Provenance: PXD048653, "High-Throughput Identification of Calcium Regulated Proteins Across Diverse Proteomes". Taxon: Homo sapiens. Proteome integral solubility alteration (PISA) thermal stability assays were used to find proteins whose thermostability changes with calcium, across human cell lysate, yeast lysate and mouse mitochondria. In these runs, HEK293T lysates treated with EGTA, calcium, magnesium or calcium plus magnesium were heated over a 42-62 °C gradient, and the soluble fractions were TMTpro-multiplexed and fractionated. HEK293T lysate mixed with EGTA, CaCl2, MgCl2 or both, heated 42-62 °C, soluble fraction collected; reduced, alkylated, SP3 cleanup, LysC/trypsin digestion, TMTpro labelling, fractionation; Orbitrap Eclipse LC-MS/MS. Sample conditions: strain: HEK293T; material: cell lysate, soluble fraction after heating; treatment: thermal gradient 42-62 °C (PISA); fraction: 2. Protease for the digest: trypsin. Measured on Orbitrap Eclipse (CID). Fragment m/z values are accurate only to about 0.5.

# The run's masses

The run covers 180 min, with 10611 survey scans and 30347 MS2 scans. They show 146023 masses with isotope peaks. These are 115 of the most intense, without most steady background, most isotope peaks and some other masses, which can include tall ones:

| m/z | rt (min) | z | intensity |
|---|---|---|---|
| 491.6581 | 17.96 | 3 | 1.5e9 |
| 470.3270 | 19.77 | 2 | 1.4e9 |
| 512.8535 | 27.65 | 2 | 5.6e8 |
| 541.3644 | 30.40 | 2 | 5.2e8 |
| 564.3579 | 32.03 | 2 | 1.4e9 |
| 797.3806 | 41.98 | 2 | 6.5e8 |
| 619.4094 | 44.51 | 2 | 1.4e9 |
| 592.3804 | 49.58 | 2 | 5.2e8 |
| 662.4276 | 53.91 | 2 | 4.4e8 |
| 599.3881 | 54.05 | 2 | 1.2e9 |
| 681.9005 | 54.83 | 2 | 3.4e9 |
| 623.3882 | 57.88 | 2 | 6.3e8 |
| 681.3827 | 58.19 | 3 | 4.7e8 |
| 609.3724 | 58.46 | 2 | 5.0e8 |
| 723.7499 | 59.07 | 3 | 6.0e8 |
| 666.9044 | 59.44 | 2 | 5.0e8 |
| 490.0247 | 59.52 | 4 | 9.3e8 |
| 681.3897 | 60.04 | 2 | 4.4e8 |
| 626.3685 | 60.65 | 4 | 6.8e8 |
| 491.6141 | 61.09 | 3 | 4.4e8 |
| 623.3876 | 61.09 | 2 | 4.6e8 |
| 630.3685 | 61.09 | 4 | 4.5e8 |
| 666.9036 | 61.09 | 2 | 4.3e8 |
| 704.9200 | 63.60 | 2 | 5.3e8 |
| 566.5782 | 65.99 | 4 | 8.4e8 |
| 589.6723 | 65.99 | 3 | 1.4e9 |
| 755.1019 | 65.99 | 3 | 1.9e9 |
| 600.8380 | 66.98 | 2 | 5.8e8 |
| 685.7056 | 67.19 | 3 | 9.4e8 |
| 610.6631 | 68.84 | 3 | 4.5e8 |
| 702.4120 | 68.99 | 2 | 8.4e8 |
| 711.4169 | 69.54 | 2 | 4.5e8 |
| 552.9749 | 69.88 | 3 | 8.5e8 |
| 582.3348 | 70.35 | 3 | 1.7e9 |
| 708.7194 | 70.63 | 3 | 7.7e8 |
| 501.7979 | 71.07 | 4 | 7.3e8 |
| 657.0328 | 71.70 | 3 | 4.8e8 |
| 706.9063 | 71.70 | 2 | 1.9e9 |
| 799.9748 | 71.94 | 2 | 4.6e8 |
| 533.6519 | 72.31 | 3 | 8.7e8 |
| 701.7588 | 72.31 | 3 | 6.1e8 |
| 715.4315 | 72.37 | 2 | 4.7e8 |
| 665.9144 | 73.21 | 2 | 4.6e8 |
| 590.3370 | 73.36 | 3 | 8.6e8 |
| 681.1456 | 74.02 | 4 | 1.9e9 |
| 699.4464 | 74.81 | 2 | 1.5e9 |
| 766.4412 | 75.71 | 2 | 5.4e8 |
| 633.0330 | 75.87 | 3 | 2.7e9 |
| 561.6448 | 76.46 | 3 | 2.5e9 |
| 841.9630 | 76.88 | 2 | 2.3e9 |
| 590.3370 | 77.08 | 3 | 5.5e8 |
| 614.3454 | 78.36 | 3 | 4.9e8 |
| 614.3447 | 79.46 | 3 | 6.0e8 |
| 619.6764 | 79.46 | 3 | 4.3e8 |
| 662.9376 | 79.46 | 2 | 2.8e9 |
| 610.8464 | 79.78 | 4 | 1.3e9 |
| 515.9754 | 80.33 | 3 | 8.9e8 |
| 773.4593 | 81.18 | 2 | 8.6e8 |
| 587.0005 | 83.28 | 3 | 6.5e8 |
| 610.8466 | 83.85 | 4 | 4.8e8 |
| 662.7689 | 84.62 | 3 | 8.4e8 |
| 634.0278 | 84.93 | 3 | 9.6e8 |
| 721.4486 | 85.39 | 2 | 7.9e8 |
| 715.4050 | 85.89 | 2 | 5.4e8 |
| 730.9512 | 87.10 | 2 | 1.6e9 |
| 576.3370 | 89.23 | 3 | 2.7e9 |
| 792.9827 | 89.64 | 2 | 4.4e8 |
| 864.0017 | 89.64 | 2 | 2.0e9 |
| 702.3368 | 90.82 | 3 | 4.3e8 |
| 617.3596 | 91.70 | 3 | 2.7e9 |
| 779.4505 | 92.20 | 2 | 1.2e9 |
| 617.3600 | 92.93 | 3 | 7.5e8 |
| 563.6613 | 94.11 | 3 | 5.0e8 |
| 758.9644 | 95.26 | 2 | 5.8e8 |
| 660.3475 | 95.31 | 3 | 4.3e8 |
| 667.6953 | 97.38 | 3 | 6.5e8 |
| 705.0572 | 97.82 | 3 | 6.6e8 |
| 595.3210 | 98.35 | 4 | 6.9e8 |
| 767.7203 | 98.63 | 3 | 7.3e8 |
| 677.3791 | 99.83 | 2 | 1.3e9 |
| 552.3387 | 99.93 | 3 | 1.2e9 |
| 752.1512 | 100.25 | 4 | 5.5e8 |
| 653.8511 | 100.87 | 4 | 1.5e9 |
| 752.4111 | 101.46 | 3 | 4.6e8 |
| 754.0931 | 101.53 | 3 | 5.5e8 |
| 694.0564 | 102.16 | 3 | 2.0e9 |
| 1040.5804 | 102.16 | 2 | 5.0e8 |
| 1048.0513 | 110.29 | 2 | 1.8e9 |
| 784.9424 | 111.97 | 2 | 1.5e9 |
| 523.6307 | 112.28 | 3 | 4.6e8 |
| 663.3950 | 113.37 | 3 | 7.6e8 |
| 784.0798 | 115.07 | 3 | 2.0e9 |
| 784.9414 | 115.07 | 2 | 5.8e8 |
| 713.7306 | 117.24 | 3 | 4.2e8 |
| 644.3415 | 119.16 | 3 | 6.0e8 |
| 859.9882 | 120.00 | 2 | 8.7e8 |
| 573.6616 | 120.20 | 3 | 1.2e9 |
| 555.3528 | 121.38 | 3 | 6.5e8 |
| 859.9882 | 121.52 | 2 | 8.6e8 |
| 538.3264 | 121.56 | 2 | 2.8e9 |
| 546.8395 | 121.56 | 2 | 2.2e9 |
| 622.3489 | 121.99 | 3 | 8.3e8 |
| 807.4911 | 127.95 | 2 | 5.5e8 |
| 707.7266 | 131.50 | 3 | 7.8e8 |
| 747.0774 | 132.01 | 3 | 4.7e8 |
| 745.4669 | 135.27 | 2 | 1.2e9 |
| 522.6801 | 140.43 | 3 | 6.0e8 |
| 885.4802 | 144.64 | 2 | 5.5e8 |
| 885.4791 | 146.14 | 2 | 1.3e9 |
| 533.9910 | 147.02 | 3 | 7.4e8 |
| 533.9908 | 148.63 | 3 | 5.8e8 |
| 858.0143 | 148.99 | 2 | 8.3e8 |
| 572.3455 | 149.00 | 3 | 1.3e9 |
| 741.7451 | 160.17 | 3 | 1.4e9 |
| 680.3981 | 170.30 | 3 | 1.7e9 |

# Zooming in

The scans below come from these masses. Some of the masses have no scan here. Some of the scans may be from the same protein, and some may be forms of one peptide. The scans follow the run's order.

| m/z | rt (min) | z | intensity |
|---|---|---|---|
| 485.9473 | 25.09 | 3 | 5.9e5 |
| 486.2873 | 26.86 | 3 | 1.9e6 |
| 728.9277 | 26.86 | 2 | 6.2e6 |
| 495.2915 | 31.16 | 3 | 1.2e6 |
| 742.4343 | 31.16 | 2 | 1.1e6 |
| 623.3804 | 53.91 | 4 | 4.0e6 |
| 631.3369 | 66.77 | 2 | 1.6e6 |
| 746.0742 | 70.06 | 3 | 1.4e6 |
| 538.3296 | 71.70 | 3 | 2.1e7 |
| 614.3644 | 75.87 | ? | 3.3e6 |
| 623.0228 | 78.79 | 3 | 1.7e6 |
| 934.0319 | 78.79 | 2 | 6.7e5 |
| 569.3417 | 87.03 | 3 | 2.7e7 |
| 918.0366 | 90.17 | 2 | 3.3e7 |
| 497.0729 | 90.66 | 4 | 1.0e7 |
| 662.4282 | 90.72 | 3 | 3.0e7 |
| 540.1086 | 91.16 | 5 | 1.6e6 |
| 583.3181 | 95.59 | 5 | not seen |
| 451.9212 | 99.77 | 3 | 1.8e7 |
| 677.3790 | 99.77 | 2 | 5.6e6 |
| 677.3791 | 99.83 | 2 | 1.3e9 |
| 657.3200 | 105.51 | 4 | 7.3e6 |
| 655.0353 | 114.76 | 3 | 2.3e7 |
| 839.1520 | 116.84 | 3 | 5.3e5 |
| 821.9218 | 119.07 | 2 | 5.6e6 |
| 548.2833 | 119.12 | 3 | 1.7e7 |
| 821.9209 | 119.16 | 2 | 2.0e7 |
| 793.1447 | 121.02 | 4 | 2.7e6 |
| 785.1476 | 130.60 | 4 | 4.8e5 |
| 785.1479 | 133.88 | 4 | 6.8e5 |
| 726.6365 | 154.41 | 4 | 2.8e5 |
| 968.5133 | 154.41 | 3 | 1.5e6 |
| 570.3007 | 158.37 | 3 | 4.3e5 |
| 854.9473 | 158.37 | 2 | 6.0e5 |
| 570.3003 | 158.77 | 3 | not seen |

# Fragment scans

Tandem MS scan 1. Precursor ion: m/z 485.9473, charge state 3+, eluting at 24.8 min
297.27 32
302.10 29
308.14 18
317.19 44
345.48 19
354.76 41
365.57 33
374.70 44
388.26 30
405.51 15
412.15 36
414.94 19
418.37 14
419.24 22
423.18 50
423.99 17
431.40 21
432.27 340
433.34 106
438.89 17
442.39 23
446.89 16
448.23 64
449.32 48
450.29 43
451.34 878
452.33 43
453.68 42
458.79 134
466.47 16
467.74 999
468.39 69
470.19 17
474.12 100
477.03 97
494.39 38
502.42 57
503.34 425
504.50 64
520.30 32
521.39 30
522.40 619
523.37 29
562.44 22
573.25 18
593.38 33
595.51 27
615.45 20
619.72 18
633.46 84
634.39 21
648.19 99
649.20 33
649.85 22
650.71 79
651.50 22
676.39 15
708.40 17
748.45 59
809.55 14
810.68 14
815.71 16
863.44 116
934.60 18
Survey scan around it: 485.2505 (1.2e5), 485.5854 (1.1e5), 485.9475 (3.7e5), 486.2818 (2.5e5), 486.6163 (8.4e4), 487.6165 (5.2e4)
ID: (tmtpro)-QSLDDAAK(tmtpro)
Assignment confidence: 99%
Protein: Desmoplakin (DSP, P15924)
Peak assignments:
y3++	297.27
y4++	354.76
b5++	432.27
y1	451.34
y1 isotope	452.33
b6-H2O++	458.79
b6++	467.74
b2-H2O	502.42
b2	520.30
y2	522.40
y2 isotope	523.37
y3	593.38
b3-H2O	615.45
b3	633.46
b3 isotope	634.39
b4	748.45
b5	863.44

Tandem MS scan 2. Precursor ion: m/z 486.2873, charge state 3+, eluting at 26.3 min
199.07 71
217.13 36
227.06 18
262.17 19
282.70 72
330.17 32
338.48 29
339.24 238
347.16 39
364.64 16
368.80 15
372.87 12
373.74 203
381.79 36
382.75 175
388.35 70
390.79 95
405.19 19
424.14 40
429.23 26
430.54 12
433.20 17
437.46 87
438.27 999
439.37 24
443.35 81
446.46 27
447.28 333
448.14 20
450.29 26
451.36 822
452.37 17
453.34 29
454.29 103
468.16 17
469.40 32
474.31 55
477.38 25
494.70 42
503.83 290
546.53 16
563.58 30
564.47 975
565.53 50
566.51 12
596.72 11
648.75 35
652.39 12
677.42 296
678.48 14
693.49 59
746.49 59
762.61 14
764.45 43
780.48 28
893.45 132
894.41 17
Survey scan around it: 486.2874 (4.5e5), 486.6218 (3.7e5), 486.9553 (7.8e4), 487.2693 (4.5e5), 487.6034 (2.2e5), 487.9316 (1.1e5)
ID: (ac)-SDK(tmtpro)SELK(tmtpro)
Assignment confidence: 95%
Protein: Cytoplasmic dynein 1 intermediate chain 2 (DYNC1I2, Q13409)
Peak assignments:
a2	217.13
y2++	282.70
b3++	339.24
b4-H2O++	373.74
y4-H2O++	381.79
b4++	382.75
y4++	390.79
b5-H2O++	438.27
y6+++	443.35
b5++	447.28
y1	451.36
y1 isotope	452.37
b6++	503.83
y2	564.47
y2 isotope	565.53
b3	677.42
b3 isotope	678.48
y3	693.49
b4-H2O	746.49
b4	764.45
y4	780.48
b5	893.45
b5 isotope	894.41

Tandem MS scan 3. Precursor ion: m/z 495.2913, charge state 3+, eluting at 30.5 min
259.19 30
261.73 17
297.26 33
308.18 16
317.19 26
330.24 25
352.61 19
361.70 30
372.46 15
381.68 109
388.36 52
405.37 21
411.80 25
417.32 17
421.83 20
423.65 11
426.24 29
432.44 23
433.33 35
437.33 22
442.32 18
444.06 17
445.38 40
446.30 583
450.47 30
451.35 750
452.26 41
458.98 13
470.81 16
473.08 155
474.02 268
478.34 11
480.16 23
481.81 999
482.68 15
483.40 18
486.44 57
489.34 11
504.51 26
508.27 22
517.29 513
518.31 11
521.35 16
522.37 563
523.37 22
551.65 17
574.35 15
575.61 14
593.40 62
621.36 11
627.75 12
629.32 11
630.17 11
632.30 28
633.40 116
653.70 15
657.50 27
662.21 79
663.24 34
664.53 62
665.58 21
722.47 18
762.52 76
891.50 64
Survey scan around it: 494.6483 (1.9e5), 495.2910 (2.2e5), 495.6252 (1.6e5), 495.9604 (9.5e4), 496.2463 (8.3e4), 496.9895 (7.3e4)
ID: (tmtpro)-QSLEEAAK(tmtpro)
Assignment confidence: 99%
Protein: Desmoplakin (DSP, P15924)
Peak assignments:
y3++	297.26
y4++	361.70
b4++	381.68
a1	405.37
y5++	426.24
b5++	446.30
y1	451.35
y1 isotope	452.26
b6-H2O++	473.08
y6-H2O++	474.02
b6++	481.81
b7-H2O++	508.27
b7++	517.29
y2	522.37
y2 isotope	523.37
y3	593.40
b3	633.40
b4	762.52
b5	891.50

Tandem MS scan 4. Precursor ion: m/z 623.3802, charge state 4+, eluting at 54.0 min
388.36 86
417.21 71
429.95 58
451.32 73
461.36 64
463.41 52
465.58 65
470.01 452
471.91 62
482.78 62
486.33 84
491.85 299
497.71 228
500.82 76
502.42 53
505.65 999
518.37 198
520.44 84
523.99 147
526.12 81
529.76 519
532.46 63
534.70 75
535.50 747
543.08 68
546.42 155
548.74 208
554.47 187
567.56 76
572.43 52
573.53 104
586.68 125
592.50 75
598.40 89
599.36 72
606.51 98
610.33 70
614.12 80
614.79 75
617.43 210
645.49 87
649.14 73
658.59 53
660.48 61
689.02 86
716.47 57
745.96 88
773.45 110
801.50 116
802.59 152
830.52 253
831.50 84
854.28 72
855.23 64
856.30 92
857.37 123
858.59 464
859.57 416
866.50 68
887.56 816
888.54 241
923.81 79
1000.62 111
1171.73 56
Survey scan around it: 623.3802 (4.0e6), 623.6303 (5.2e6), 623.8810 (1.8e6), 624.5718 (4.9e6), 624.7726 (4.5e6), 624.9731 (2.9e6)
ID: IK(tmtpro)VNGK(tmtpro)AGNLGGGVVTIER
Assignment confidence: 99%
Protein: Large ribosomal subunit protein eL22 (RPL22, P35268)
Peak assignments:
y3	417.21
y10-H2O++ or b9-H2O+++	491.85
b9+++	497.71
y10++	500.82
y4	518.37
b10+++	535.50
b2	546.42
b11+++	554.47
b12+++	573.53
y12++ or b13-H2O+++	586.68
y5	617.43
b3	645.49
b7++	660.48
b8++	689.02
y6	716.47
b9++	745.96
y7	773.45
b10++	802.59
y8	830.52
y8 isotope	831.50
y15++	866.50
y9	887.56
y9 isotope	888.54
y16++	923.81
y10	1000.62
y12	1171.73

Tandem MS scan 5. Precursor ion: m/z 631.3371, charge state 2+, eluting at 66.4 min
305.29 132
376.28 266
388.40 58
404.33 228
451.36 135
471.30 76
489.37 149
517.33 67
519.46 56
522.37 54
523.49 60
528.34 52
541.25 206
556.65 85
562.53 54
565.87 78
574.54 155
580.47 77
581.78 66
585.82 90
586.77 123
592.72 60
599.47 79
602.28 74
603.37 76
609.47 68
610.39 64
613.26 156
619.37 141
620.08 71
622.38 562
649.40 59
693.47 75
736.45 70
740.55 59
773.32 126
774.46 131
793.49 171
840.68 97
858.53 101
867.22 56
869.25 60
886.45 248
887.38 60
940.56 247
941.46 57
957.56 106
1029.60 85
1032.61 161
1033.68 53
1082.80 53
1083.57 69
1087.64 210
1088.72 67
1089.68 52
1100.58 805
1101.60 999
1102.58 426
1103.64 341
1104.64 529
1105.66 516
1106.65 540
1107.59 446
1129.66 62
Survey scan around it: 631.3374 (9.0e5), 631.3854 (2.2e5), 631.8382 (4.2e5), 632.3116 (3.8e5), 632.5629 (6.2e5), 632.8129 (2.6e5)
ID: (tmtpro)-AIC(cam)SGFFR
Assignment confidence: 99%
Protein: ATP-dependent RNA helicase DHX8 (DHX8, Q14562)
Peak assignments:
y2-NH3	305.29
b1	376.28
y3-H2O	451.36
b2-H2O	471.30
b2	489.37
y5	613.26
parent-H2O++	622.38
b3	649.40
b4	736.45
y6	773.32
b5	793.49
y7	886.45
y7 isotope	887.38
b6	940.56
b6 isotope	941.46
b7	1087.64
b7 isotope	1088.72

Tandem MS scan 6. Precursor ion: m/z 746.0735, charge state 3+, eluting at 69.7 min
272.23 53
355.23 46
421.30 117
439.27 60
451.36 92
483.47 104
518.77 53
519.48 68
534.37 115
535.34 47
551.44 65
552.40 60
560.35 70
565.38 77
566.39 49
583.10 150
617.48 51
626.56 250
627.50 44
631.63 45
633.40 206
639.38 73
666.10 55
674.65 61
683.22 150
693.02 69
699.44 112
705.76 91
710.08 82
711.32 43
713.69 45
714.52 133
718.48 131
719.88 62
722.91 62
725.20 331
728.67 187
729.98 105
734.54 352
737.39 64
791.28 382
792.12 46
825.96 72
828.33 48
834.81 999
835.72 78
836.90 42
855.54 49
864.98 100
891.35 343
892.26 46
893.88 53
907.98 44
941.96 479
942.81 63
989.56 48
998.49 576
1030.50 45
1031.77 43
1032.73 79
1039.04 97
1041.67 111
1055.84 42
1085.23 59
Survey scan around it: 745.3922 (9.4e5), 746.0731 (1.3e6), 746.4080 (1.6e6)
ID: QLLTLSSELSQARDENK(tmtpro)
Assignment confidence: 99%
Protein: Ezrin (EZR, P15311)
Peak assignments:
b3	355.23
b4-NH3	439.27
y1	451.36
y5++	483.47
b5-H2O	551.44
y2	565.38
y7++	583.10
y8++	626.56
b6-NH3	639.38
y9++	683.22
b13-H2O++ or b13-NH3++	705.76
b13++	714.52
y11++	791.28
y12++	834.81
y13++	891.35
y14++	941.96
y15++	998.49

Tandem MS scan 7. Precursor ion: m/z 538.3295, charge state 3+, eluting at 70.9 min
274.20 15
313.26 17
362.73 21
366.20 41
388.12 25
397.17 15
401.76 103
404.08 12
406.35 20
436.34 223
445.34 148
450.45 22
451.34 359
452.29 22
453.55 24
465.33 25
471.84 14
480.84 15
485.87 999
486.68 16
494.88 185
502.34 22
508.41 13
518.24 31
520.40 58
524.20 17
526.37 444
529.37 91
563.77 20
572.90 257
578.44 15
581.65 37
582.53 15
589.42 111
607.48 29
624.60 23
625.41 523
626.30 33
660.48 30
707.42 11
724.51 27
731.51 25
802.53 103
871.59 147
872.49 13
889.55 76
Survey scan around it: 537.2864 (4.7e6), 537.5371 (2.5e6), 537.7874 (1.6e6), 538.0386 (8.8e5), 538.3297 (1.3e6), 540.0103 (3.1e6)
ID: (tmtpro)-LLEAASVSSK(tmtpro)
Assignment confidence: 99%
Protein: Desmoplakin (DSP, P15924)
Peak assignments:
y4++	362.73
b5++	401.76
b6-H2O++	436.34
b6++	445.34
y1	451.34
y1 isotope	452.29
b7-H2O++	485.87
b7++	494.88
y2-H2O	520.40
b8-H2O++	529.37
b9-H2O++	572.90
y9-H2O++	589.42
y3-H2O	607.48
y3	625.41
y3 isotope	626.30
b3	660.48
y4	724.51
b4	731.51
b5	802.53
b6-H2O	871.59
b6-H2O isotope	872.49
b6	889.55

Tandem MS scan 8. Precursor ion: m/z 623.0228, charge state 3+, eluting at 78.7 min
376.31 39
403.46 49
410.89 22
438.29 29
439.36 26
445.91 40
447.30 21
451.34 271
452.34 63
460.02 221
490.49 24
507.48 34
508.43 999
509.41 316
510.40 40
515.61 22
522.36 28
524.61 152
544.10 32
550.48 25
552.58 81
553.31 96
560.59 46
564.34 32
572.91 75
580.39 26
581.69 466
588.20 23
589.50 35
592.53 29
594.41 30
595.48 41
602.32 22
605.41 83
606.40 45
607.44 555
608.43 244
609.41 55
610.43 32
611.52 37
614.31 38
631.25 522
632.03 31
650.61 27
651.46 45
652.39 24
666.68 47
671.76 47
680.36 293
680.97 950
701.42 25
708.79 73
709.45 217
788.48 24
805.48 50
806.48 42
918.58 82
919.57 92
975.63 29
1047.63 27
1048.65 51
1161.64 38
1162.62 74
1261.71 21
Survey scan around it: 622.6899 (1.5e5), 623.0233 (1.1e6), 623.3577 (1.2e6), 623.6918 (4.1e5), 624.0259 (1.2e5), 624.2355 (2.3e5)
ID: (tmtpro)-AW(diox)GPGLEGGVVGK(tmtpro)
Assignment confidence: 90%
Protein: Filamin-A (FLNA, P21333)
Peak assignments:
b1	376.31
y6++	410.89
y1	451.34
y1 isotope	452.34
b6++	460.02
y2	508.43
y2 isotope	509.41
b7++	524.61
y9++	560.59
b9++	581.69
b2	594.41
y3	607.44
y3 isotope	608.43
b10++	631.25
b3	651.46
b3 isotope	652.39
b11++	680.36
b5	805.48
b6	918.58
b7	1047.63
b9	1161.64

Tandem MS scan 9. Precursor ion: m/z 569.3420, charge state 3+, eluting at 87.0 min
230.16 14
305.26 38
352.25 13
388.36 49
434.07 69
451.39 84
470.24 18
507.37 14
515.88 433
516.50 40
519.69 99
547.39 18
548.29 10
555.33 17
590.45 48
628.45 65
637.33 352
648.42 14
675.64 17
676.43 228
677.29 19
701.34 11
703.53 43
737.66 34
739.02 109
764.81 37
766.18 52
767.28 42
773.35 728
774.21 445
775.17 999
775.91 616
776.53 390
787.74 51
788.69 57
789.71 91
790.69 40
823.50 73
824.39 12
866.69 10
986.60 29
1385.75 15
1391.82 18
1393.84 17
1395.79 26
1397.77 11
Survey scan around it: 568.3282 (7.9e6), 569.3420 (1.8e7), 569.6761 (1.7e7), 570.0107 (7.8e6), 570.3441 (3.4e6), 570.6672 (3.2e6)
ID: (tmtpro)-ELEFYLRK(tmtpro)
Assignment confidence: 99%
Protein: Small ribosomal subunit protein eS8 (RPS8, P62241)
Peak assignments:
y1	451.39
y5++	515.88
b2	547.39
y2-NH3	590.45
y7++	637.33
b3	676.43
b3 isotope	677.29
y3-NH3	703.53
b4	823.50
b4 isotope	824.39
b5	986.60

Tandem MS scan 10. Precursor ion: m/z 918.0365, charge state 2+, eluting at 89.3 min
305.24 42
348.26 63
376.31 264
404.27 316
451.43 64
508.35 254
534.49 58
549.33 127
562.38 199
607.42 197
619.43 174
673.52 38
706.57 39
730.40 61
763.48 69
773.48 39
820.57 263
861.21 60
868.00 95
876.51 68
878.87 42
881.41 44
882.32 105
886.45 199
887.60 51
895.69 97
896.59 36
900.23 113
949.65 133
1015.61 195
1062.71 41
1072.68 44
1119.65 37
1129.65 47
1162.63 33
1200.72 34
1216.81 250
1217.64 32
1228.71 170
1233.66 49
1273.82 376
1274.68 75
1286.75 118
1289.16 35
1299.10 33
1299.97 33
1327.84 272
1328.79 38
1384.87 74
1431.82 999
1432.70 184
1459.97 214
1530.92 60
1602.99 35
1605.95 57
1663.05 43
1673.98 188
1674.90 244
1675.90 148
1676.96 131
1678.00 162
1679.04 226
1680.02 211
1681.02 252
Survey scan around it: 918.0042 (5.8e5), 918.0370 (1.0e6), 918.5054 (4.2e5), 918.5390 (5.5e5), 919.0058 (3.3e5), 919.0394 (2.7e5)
Compared with scan 8, this peptide measures about 31.99 Da lighter. Shared peaks include scan 8's b1, y1, y2 and y3. Shifted by that mass: that scan's b2 to 562.38, b3 to 619.43, b5 to 773.48, b6 to 886.45, b7 to 1015.61.
ID: (tmtpro)-AWGPGLEGGVVGK(tmtpro)
Assignment confidence: 99%
Protein: Filamin-A (FLNA, P21333)
Peak assignments:
a1	348.26
b1	376.31
y1	451.43
y2	508.35
a2	534.49
b2	562.38
y3	607.42
b3	619.43
y4	706.57
y12++	730.40
y5	763.48
b5	773.48
y6	820.57
b6	886.45
b6 isotope	887.60
y7	949.65
b7	1015.61
y8	1062.71
b8	1072.68
y9	1119.65
b9	1129.65
a10	1200.72
y10	1216.81
y10 isotope	1217.64
b10	1228.71
y11	1273.82
y11 isotope	1274.68
b11	1327.84
b11 isotope	1328.79
b12	1384.87
y12	1459.97

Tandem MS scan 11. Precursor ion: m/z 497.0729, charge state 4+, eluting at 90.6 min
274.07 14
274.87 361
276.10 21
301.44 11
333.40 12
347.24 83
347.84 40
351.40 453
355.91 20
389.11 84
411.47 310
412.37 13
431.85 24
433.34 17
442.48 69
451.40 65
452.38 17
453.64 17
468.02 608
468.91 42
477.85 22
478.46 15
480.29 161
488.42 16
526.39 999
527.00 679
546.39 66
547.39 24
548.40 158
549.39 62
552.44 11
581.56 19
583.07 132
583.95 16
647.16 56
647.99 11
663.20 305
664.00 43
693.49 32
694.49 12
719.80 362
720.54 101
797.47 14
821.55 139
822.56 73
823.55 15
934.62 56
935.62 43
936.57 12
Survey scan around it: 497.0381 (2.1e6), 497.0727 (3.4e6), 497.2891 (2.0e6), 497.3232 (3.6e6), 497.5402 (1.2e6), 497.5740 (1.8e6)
ID: (tmtpro)-QLFQLPAK(tmtpro)K(tmtpro)
Assignment confidence: 99%
Protein: Mortality factor 4-like protein 2 (MORF4L2, Q15014)
Peak assignments:
b3++	347.24
y4+++	351.40
y5+++	389.11
b4++	411.47
y6+++	431.85
y2++	442.48
y1	451.40
y1 isotope	452.38
b5++	468.02
y3++	477.85
y4++	526.39
b2	546.39
b2 isotope	547.39
y5++	583.07
y6++	647.16
b3	693.49
b3 isotope	694.49
y7++	720.54
b4	821.55
b4 isotope	822.56
b5	934.62

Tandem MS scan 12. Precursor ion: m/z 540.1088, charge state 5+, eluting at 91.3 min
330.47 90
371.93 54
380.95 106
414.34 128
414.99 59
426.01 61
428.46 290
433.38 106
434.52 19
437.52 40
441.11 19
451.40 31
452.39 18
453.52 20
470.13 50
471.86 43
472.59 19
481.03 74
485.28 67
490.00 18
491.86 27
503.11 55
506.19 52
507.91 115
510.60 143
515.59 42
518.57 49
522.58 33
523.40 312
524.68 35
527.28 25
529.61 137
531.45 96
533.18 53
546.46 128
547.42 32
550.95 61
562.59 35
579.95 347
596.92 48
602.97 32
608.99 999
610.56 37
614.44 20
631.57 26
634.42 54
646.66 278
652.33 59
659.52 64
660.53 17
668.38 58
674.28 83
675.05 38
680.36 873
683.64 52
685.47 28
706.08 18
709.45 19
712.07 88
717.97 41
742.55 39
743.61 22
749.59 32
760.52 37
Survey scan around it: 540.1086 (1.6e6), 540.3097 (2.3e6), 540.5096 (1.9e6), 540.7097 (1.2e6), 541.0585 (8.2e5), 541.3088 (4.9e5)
ID: (tmtpro)-QLLTLSSELSQARDENK(tmtpro)R
Assignment confidence: 99%
Protein: Ezrin (EZR, P15311)
Peak assignments:
b3++	330.47
b4++	380.95
b1	433.38
b1 isotope	434.52
y10+++	507.91
b2	546.46
b2 isotope	547.42
y12+++	579.95
y13+++	608.99
a3	631.57
y14+++	646.66
b3	659.52
b3 isotope	660.53
y15+++ or b10-H2O++	680.36
b4	760.52

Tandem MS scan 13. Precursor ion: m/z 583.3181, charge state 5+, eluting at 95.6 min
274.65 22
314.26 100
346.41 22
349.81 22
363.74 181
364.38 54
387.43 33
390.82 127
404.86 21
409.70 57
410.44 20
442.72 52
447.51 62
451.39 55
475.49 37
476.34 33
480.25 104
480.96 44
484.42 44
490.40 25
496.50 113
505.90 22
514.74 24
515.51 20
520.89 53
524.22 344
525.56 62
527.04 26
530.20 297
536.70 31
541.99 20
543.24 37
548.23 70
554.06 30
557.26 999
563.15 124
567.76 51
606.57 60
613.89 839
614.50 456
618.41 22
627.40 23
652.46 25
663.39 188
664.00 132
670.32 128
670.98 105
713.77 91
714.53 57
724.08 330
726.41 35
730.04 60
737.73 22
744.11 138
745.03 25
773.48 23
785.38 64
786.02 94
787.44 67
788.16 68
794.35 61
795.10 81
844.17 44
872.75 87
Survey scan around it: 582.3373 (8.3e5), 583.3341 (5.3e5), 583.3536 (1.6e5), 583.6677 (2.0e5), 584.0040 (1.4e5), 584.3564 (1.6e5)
ID: (tmtpro)-GQHVPGSPFQFTVGPLGEGGAHK(tmtpro)
Assignment confidence: 99%
Protein: Filamin-A (FLNA, P21333) (or a close relative)
Peak assignments:
b3++	314.26
b4++	363.74
y1	451.39
y7++	480.25
b2	490.40
y10++	613.89
b3	627.40
y11++	663.39
b10++	670.32
y12++	713.77
b4	726.41
b11++	744.11
y5	773.48
y13++	787.44
b14++	872.75

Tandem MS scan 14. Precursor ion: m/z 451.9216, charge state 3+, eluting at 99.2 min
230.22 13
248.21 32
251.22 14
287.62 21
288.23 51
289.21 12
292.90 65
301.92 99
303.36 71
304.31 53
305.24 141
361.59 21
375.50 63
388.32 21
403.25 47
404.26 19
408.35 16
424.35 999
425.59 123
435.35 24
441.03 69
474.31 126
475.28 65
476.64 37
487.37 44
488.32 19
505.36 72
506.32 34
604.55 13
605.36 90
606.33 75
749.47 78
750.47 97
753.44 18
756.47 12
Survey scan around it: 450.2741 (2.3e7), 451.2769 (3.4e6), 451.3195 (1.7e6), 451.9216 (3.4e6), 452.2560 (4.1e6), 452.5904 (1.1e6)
ID: (tmtpro)-LSPFMADIR
Assignment confidence: 99%
Protein: Filamin-A (FLNA, P21333)
Peak assignments:
y2	288.23
b3++	301.92
y5++	303.36
b4++	375.50
y3	403.25
y4	474.31
b2-H2O	487.37
b2-H2O isotope	488.32
b2	505.36
y5	605.36
b4	749.47

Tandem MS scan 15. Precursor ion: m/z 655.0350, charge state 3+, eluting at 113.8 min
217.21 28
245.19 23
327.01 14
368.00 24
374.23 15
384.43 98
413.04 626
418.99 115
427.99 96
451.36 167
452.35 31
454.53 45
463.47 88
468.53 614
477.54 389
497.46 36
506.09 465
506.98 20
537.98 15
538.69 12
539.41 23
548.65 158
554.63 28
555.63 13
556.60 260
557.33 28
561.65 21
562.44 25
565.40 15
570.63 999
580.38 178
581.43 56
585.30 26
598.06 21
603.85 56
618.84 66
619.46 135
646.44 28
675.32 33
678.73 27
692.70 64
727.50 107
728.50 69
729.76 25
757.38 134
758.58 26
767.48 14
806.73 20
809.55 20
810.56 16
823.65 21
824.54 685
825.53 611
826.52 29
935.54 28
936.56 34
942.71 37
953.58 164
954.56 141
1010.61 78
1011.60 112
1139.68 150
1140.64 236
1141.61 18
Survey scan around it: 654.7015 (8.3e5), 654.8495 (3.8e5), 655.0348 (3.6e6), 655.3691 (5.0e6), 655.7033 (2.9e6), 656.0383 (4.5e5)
ID: (tmtpro)-PHIDSVWPFEK(tmtpro)
Assignment confidence: 99%
Protein: Synaptic vesicle membrane protein VAT-1 homolog (VAT1, Q99536)
Peak assignments:
b4++	384.43
y4++	413.04
b5-H2O++	418.99
b5++	427.99
y1	451.36
y1 isotope	452.35
b6-H2O++	468.53
b6++	477.54
y5++	506.09
b2	539.41
y2-H2O	562.44
b7++	570.63
y2	580.38
y2 isotope	581.43
b8++	618.84
y3	727.50
b10++	757.38
b4	767.48
y4	824.54
b6-H2O	935.54
b6	953.58
y5	1010.61
b7	1139.68

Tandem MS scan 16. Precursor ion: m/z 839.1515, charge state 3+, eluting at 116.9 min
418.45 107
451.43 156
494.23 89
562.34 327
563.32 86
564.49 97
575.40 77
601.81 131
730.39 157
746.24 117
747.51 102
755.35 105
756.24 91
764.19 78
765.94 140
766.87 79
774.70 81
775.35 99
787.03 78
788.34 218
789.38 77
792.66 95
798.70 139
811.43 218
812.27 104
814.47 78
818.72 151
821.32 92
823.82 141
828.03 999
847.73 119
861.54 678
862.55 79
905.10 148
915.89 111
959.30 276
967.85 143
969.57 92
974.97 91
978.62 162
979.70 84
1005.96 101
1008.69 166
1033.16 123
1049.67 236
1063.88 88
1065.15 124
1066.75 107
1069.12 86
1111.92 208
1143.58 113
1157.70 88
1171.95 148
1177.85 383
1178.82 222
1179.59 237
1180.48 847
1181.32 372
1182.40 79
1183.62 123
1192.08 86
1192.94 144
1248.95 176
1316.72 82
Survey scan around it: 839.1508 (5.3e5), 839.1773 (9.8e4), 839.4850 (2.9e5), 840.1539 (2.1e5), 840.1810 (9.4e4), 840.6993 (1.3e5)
ID: (tmtpro)-ITQVDFPPREIVTYTK(tmtpro)
Assignment confidence: 90%
Protein: Cytoplasmic dynein 1 intermediate chain 2 (DYNC1I2, Q13409)
Peak assignments:
b1	418.45
y1	451.43
y11++	828.03
b5	861.54
b5 isotope	862.55
b6	1008.69
b15++	1033.16
y15++	1049.67
y7	1157.70

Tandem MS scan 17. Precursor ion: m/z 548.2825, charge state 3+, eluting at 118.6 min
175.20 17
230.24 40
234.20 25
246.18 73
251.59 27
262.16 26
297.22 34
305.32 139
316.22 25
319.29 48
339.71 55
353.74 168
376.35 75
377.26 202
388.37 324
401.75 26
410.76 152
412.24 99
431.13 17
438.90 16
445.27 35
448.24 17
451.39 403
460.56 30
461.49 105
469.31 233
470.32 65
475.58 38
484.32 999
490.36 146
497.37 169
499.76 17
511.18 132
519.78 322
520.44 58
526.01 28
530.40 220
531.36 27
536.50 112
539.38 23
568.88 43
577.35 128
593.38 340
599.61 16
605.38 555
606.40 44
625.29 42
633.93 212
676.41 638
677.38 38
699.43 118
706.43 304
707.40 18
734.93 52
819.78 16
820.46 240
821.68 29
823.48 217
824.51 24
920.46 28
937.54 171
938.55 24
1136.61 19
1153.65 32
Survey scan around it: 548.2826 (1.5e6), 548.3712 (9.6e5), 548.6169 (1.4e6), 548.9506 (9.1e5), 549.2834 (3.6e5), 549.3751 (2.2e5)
ID: (tmtpro)-AC(cam)GLNFADLMAR
Assignment confidence: 99%
Protein: Synaptic vesicle membrane protein VAT-1 homolog (VAT1, Q99536)
Peak assignments:
y1	175.20
y2	246.18
b4++	353.74
b1	376.35
y3	377.26
b5++	410.76
y7++	412.24
y8++	469.31
b6++	484.32
y4	490.36
b7++	519.78
y9++	526.01
b8++	577.35
b3	593.38
y5	605.38
y5 isotope	606.40
b9++	633.93
y6	676.41
y6 isotope	677.38
b10++	699.43
b4	706.43
b4 isotope	707.40
b11++	734.93
b5	820.46
y7	823.48
y7 isotope	824.51
y8-NH3	920.46
y8	937.54
y8 isotope	938.55
b8	1153.65

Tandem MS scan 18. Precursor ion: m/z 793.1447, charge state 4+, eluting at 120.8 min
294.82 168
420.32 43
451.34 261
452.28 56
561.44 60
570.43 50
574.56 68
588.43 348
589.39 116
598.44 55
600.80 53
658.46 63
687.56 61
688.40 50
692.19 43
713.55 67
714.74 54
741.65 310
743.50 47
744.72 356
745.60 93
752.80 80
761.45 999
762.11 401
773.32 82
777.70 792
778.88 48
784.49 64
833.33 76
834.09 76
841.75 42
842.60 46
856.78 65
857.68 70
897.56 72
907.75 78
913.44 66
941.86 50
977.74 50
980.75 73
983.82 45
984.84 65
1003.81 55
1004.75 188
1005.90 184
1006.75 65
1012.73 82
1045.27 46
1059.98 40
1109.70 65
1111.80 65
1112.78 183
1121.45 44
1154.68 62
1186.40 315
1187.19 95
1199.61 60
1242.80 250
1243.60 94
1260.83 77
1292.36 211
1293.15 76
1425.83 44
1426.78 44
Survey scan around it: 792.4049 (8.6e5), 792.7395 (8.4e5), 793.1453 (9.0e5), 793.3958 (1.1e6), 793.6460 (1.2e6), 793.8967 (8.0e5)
ID: unidentified

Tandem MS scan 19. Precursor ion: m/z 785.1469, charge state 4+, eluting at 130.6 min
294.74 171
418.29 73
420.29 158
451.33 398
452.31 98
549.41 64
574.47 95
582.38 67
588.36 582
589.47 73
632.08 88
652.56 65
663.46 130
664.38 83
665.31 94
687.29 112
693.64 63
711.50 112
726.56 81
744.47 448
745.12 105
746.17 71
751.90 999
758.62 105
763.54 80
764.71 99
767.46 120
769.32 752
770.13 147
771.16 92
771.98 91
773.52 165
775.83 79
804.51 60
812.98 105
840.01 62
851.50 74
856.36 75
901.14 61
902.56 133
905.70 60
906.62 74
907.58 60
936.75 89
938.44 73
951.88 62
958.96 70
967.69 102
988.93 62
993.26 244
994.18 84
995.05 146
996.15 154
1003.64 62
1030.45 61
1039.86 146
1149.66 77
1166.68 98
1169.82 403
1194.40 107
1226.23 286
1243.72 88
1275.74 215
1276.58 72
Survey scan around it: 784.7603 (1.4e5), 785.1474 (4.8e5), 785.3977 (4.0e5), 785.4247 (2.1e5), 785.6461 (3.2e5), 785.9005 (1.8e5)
ID: (tmtpro)-IC(cam)SWSLDM(ox)LSHPQDSMELVHK(tmtpro)
Assignment confidence: 99%
Protein: Cytoplasmic dynein 1 intermediate chain 2 (DYNC1I2, Q13409)
Peak assignments:
y2++	294.74
b1	418.29
y1	451.33
y1 isotope	452.31
y7++	574.47
y2	588.36
y2 isotope	589.47
y8++	632.08
b3	665.31
y3	687.29
y10++	744.47
y11++	812.98
b4	851.50
y12++	856.36
b14++	996.15
b15-H2O++	1030.45
b15++	1039.86
b7	1166.68
b17++	1169.82
b18++	1226.23
b19++	1275.74

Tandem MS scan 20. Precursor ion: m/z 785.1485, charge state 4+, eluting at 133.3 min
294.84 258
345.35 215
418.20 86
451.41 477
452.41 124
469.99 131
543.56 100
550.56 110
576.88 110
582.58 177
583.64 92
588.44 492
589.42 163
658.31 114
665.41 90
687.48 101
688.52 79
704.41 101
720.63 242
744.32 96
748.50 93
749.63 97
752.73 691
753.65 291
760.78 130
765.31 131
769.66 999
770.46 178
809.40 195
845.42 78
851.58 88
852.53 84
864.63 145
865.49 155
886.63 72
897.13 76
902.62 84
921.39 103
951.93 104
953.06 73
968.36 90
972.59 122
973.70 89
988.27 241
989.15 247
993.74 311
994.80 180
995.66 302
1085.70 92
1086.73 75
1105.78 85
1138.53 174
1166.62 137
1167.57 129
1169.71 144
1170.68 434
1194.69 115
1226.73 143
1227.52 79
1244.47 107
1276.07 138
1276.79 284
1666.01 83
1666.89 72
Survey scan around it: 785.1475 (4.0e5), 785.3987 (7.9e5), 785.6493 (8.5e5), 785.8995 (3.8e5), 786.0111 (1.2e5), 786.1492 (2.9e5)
The same precursor as scan 19, but 3 min later. A modification may sit on another residue here, which would move the fragments between the two sites. The peaks in common include scan 19's b4, b7, b17++, b19++, y1, y2, y2++ and y3.
ID: (tmtpro)-IC(cam)SWSLDMLSHPQDSM(ox)ELVHK(tmtpro)
Assignment confidence: 95%
Protein: Cytoplasmic dynein 1 intermediate chain 2 (DYNC1I2, Q13409)
Peak assignments:
y2++	294.84
b1	418.20
y1	451.41
y1 isotope	452.41
y12+++	576.88
y7++	582.58
y2	588.44
y2 isotope	589.42
y14+++	658.31
b3	665.41
y3	687.48
b10++	749.63
y10++	752.73
b4	851.58
y12++	864.63
b14++	988.27
a7	1138.53
b7	1166.62
b17++	1169.71
b19++	1276.07

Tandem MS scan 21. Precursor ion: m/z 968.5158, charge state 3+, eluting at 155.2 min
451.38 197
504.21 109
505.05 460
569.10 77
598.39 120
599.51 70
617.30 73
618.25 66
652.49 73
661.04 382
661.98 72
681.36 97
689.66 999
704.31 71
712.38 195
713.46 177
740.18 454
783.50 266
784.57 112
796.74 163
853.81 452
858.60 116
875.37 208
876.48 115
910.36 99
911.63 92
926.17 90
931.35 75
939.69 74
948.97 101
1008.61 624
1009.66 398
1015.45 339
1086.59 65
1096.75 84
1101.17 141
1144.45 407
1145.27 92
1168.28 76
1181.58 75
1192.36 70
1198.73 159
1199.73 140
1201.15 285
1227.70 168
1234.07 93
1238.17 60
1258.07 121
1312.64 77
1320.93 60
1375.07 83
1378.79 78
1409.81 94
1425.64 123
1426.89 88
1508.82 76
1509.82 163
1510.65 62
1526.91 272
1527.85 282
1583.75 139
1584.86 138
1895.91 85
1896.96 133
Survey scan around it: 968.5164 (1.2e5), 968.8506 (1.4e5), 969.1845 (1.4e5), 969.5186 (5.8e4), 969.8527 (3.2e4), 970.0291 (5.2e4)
ID: M(ox)ENILSGNPLLNLTGPSQPQANFK(tmtpro)
Assignment confidence: 99%
Protein: Spliceosome-associated protein CWC15 homolog (CWC15, Q9P013)
Peak assignments:
y1	451.38
b4	504.21
y6++	505.05
y7++	569.10
y2	598.39
b5	617.30
y9++	661.04
y10++	689.66
b6	704.31
y3	712.38
y11++	740.18
y4	783.50
y4 isotope	784.57
y12++	796.74
y13++	853.81
b8	875.37
b8 isotope	876.48
y14++	910.36
y5	911.63
b18-H2O++	939.69
b18++	948.97
y6	1008.61
y6 isotope	1009.66
y16++	1015.45
b21++	1096.75
y19++	1144.45
b11-NH3	1181.58
b11	1198.73
b11 isotope	1199.73
y20++	1201.15
b12	1312.64
y9	1320.93
y23++	1378.79
b13	1425.64
b14-H2O	1508.82
b14-NH3	1509.82
b14-NH3 isotope	1510.65
b14	1526.91
b14 isotope	1527.85
b15	1583.75
b15 isotope	1584.86
b18	1895.91

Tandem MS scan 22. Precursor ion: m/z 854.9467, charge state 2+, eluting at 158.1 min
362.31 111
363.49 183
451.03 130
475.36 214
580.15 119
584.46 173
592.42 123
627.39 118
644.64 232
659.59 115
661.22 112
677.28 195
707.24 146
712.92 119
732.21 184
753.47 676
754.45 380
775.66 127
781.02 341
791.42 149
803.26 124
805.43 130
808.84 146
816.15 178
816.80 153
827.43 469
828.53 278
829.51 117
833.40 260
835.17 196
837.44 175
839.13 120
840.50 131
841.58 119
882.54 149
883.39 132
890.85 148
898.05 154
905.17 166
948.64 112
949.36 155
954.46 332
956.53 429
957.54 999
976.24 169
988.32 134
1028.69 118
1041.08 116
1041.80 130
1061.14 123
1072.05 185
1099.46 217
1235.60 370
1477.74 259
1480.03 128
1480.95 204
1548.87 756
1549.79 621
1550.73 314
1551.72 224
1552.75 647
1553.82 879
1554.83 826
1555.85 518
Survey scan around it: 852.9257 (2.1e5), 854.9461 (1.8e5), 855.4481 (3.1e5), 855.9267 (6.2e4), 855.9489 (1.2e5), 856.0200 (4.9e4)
ID: (tmtpro)-GIYDEAISSFFR
Assignment confidence: 90%
Protein: Tubulin epsilon chain (TUBE1, Q9UJT0)
Peak assignments:
b1	362.31
b2	475.36
b4	753.47
b4 isotope	754.45
y7	827.43
y7 isotope	828.53
b5	882.54
y8	956.53

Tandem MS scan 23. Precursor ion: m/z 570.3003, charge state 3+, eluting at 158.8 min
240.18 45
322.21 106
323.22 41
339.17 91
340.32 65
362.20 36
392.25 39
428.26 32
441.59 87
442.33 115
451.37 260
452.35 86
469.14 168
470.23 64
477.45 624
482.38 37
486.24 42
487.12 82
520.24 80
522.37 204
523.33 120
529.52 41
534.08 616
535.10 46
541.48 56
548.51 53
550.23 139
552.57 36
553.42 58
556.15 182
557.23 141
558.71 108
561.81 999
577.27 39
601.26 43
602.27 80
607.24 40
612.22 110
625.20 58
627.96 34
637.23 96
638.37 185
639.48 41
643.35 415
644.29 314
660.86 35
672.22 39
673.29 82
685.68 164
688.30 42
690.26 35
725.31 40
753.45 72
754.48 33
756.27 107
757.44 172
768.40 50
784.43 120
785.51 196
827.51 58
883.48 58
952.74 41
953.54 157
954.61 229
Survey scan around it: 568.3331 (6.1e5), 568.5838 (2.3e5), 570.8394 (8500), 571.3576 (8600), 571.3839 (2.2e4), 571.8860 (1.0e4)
The same neutral mass as scan 22, in a different charge state. Shared peaks include scan 22's b1, b4 and y7.
ID: (tmtpro)-GIYDEAISSFFR
Assignment confidence: 99%
Protein: Tubulin epsilon chain (TUBE1, Q9UJT0)
Peak assignments:
y2	322.21
b1	362.20
y3	469.14
y3 isotope	470.23
b6++	477.45
b7++	534.08
y4	556.15
b8++	577.27
y5-H2O	625.20
b3	638.37
b3 isotope	639.48
y5	643.35
b4	753.45
b4 isotope	754.48
y6	756.27
y7	827.51
b6	953.54

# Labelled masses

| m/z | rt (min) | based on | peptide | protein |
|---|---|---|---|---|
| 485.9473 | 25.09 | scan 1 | (tmtpro)-QSLDDAAK(tmtpro) | DSP |
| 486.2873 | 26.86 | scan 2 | (ac)-SDK(tmtpro)SELK(tmtpro) | DYNC1I2 |
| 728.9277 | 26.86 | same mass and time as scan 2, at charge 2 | (ac)-SDK(tmtpro)SELK(tmtpro) | DYNC1I2 |
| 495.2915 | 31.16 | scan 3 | (tmtpro)-QSLEEAAK(tmtpro) | DSP |
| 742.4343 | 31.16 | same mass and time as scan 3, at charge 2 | (tmtpro)-QSLEEAAK(tmtpro) | DSP |
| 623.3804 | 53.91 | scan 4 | IK(tmtpro)VNGK(tmtpro)AGNLGGGVVTIER | RPL22 |
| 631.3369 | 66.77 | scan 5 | (tmtpro)-AIC(cam)SGFFR | DHX8 |
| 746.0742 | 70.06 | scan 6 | QLLTLSSELSQARDENK(tmtpro) | EZR |
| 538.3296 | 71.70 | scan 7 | (tmtpro)-LLEAASVSSK(tmtpro) | DSP |
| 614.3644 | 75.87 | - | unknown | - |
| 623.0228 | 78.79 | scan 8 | (tmtpro)-AW(diox)GPGLEGGVVGK(tmtpro) | FLNA |
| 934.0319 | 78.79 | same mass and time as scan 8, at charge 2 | (tmtpro)-AW(diox)GPGLEGGVVGK(tmtpro) | FLNA |
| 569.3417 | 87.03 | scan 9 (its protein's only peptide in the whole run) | (tmtpro)-ELEFYLRK(tmtpro) | RPS8 (rests on one peptide) |
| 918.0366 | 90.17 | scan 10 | (tmtpro)-AWGPGLEGGVVGK(tmtpro) | FLNA |
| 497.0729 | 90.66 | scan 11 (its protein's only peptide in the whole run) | (tmtpro)-QLFQLPAK(tmtpro)K(tmtpro) | MORF4L2 (rests on one peptide) |
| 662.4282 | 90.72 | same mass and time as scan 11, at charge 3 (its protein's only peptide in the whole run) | (tmtpro)-QLFQLPAK(tmtpro)K(tmtpro) | MORF4L2 (rests on one peptide) |
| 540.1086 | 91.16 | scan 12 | (tmtpro)-QLLTLSSELSQARDENK(tmtpro)R | EZR |
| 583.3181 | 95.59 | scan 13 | (tmtpro)-GQHVPGSPFQFTVGPLGEGGAHK(tmtpro) | FLNA (or a close relative) |
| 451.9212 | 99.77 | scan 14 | (tmtpro)-LSPFMADIR | FLNA |
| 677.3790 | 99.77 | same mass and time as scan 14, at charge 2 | (tmtpro)-LSPFMADIR | FLNA |
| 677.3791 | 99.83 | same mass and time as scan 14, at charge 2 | (tmtpro)-LSPFMADIR | FLNA |
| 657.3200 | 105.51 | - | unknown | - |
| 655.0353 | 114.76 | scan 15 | (tmtpro)-PHIDSVWPFEK(tmtpro) | VAT1 |
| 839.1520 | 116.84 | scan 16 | (tmtpro)-ITQVDFPPREIVTYTK(tmtpro) | DYNC1I2 |
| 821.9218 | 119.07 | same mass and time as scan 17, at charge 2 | (tmtpro)-AC(cam)GLNFADLMAR | VAT1 |
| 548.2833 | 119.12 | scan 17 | (tmtpro)-AC(cam)GLNFADLMAR | VAT1 |
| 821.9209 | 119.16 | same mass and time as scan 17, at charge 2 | (tmtpro)-AC(cam)GLNFADLMAR | VAT1 |
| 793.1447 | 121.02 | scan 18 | unknown | - |
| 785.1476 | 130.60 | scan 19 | (tmtpro)-IC(cam)SWSLDM(ox)LSHPQDSMELVHK(tmtpro) | DYNC1I2 |
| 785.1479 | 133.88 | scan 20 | (tmtpro)-IC(cam)SWSLDMLSHPQDSM(ox)ELVHK(tmtpro) | DYNC1I2 |
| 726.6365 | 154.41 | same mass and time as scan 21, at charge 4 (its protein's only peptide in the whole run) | M(ox)ENILSGNPLLNLTGPSQPQANFK(tmtpro) | CWC15 (rests on one peptide) |
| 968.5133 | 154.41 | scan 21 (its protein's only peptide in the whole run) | M(ox)ENILSGNPLLNLTGPSQPQANFK(tmtpro) | CWC15 (rests on one peptide) |
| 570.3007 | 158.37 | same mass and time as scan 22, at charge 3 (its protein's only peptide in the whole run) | (tmtpro)-GIYDEAISSFFR | TUBE1 (rests on one peptide) |
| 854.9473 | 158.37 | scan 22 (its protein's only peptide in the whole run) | (tmtpro)-GIYDEAISSFFR | TUBE1 (rests on one peptide) |
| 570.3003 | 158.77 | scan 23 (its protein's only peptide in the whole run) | (tmtpro)-GIYDEAISSFFR | TUBE1 (rests on one peptide) |

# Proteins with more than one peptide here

- Scans 1, 3 and 7: 3 peptides of Desmoplakin (DSP, P15924). These scans cover residues 1311-1318, 1467-1474 and 2802-2811 of its 2871 residues.
- Scans 2, 16, 19 and 20: 3 peptides of Cytoplasmic dynein 1 intermediate chain 2 (DYNC1I2, Q13409). These scans cover residues 2-8, 143-158 and 407-427 of its 638 residues.
- Scans 6 and 12: 2 peptides of Ezrin (EZR, P15311). These scans cover residues 530-547 of its 586 residues.
- Scans 8, 10, 13 and 14: 3 peptides of Filamin-A (FLNA, P21333). These scans cover residues 581-593, 656-664 and 2218-2240 of its 2647 residues. 1 of the peptides could also come from a close relative.
- Scans 15 and 17: 2 peptides of Synaptic vesicle membrane protein VAT-1 homolog (VAT1, Q99536). These scans cover residues 85-96 and 356-366 of its 393 residues.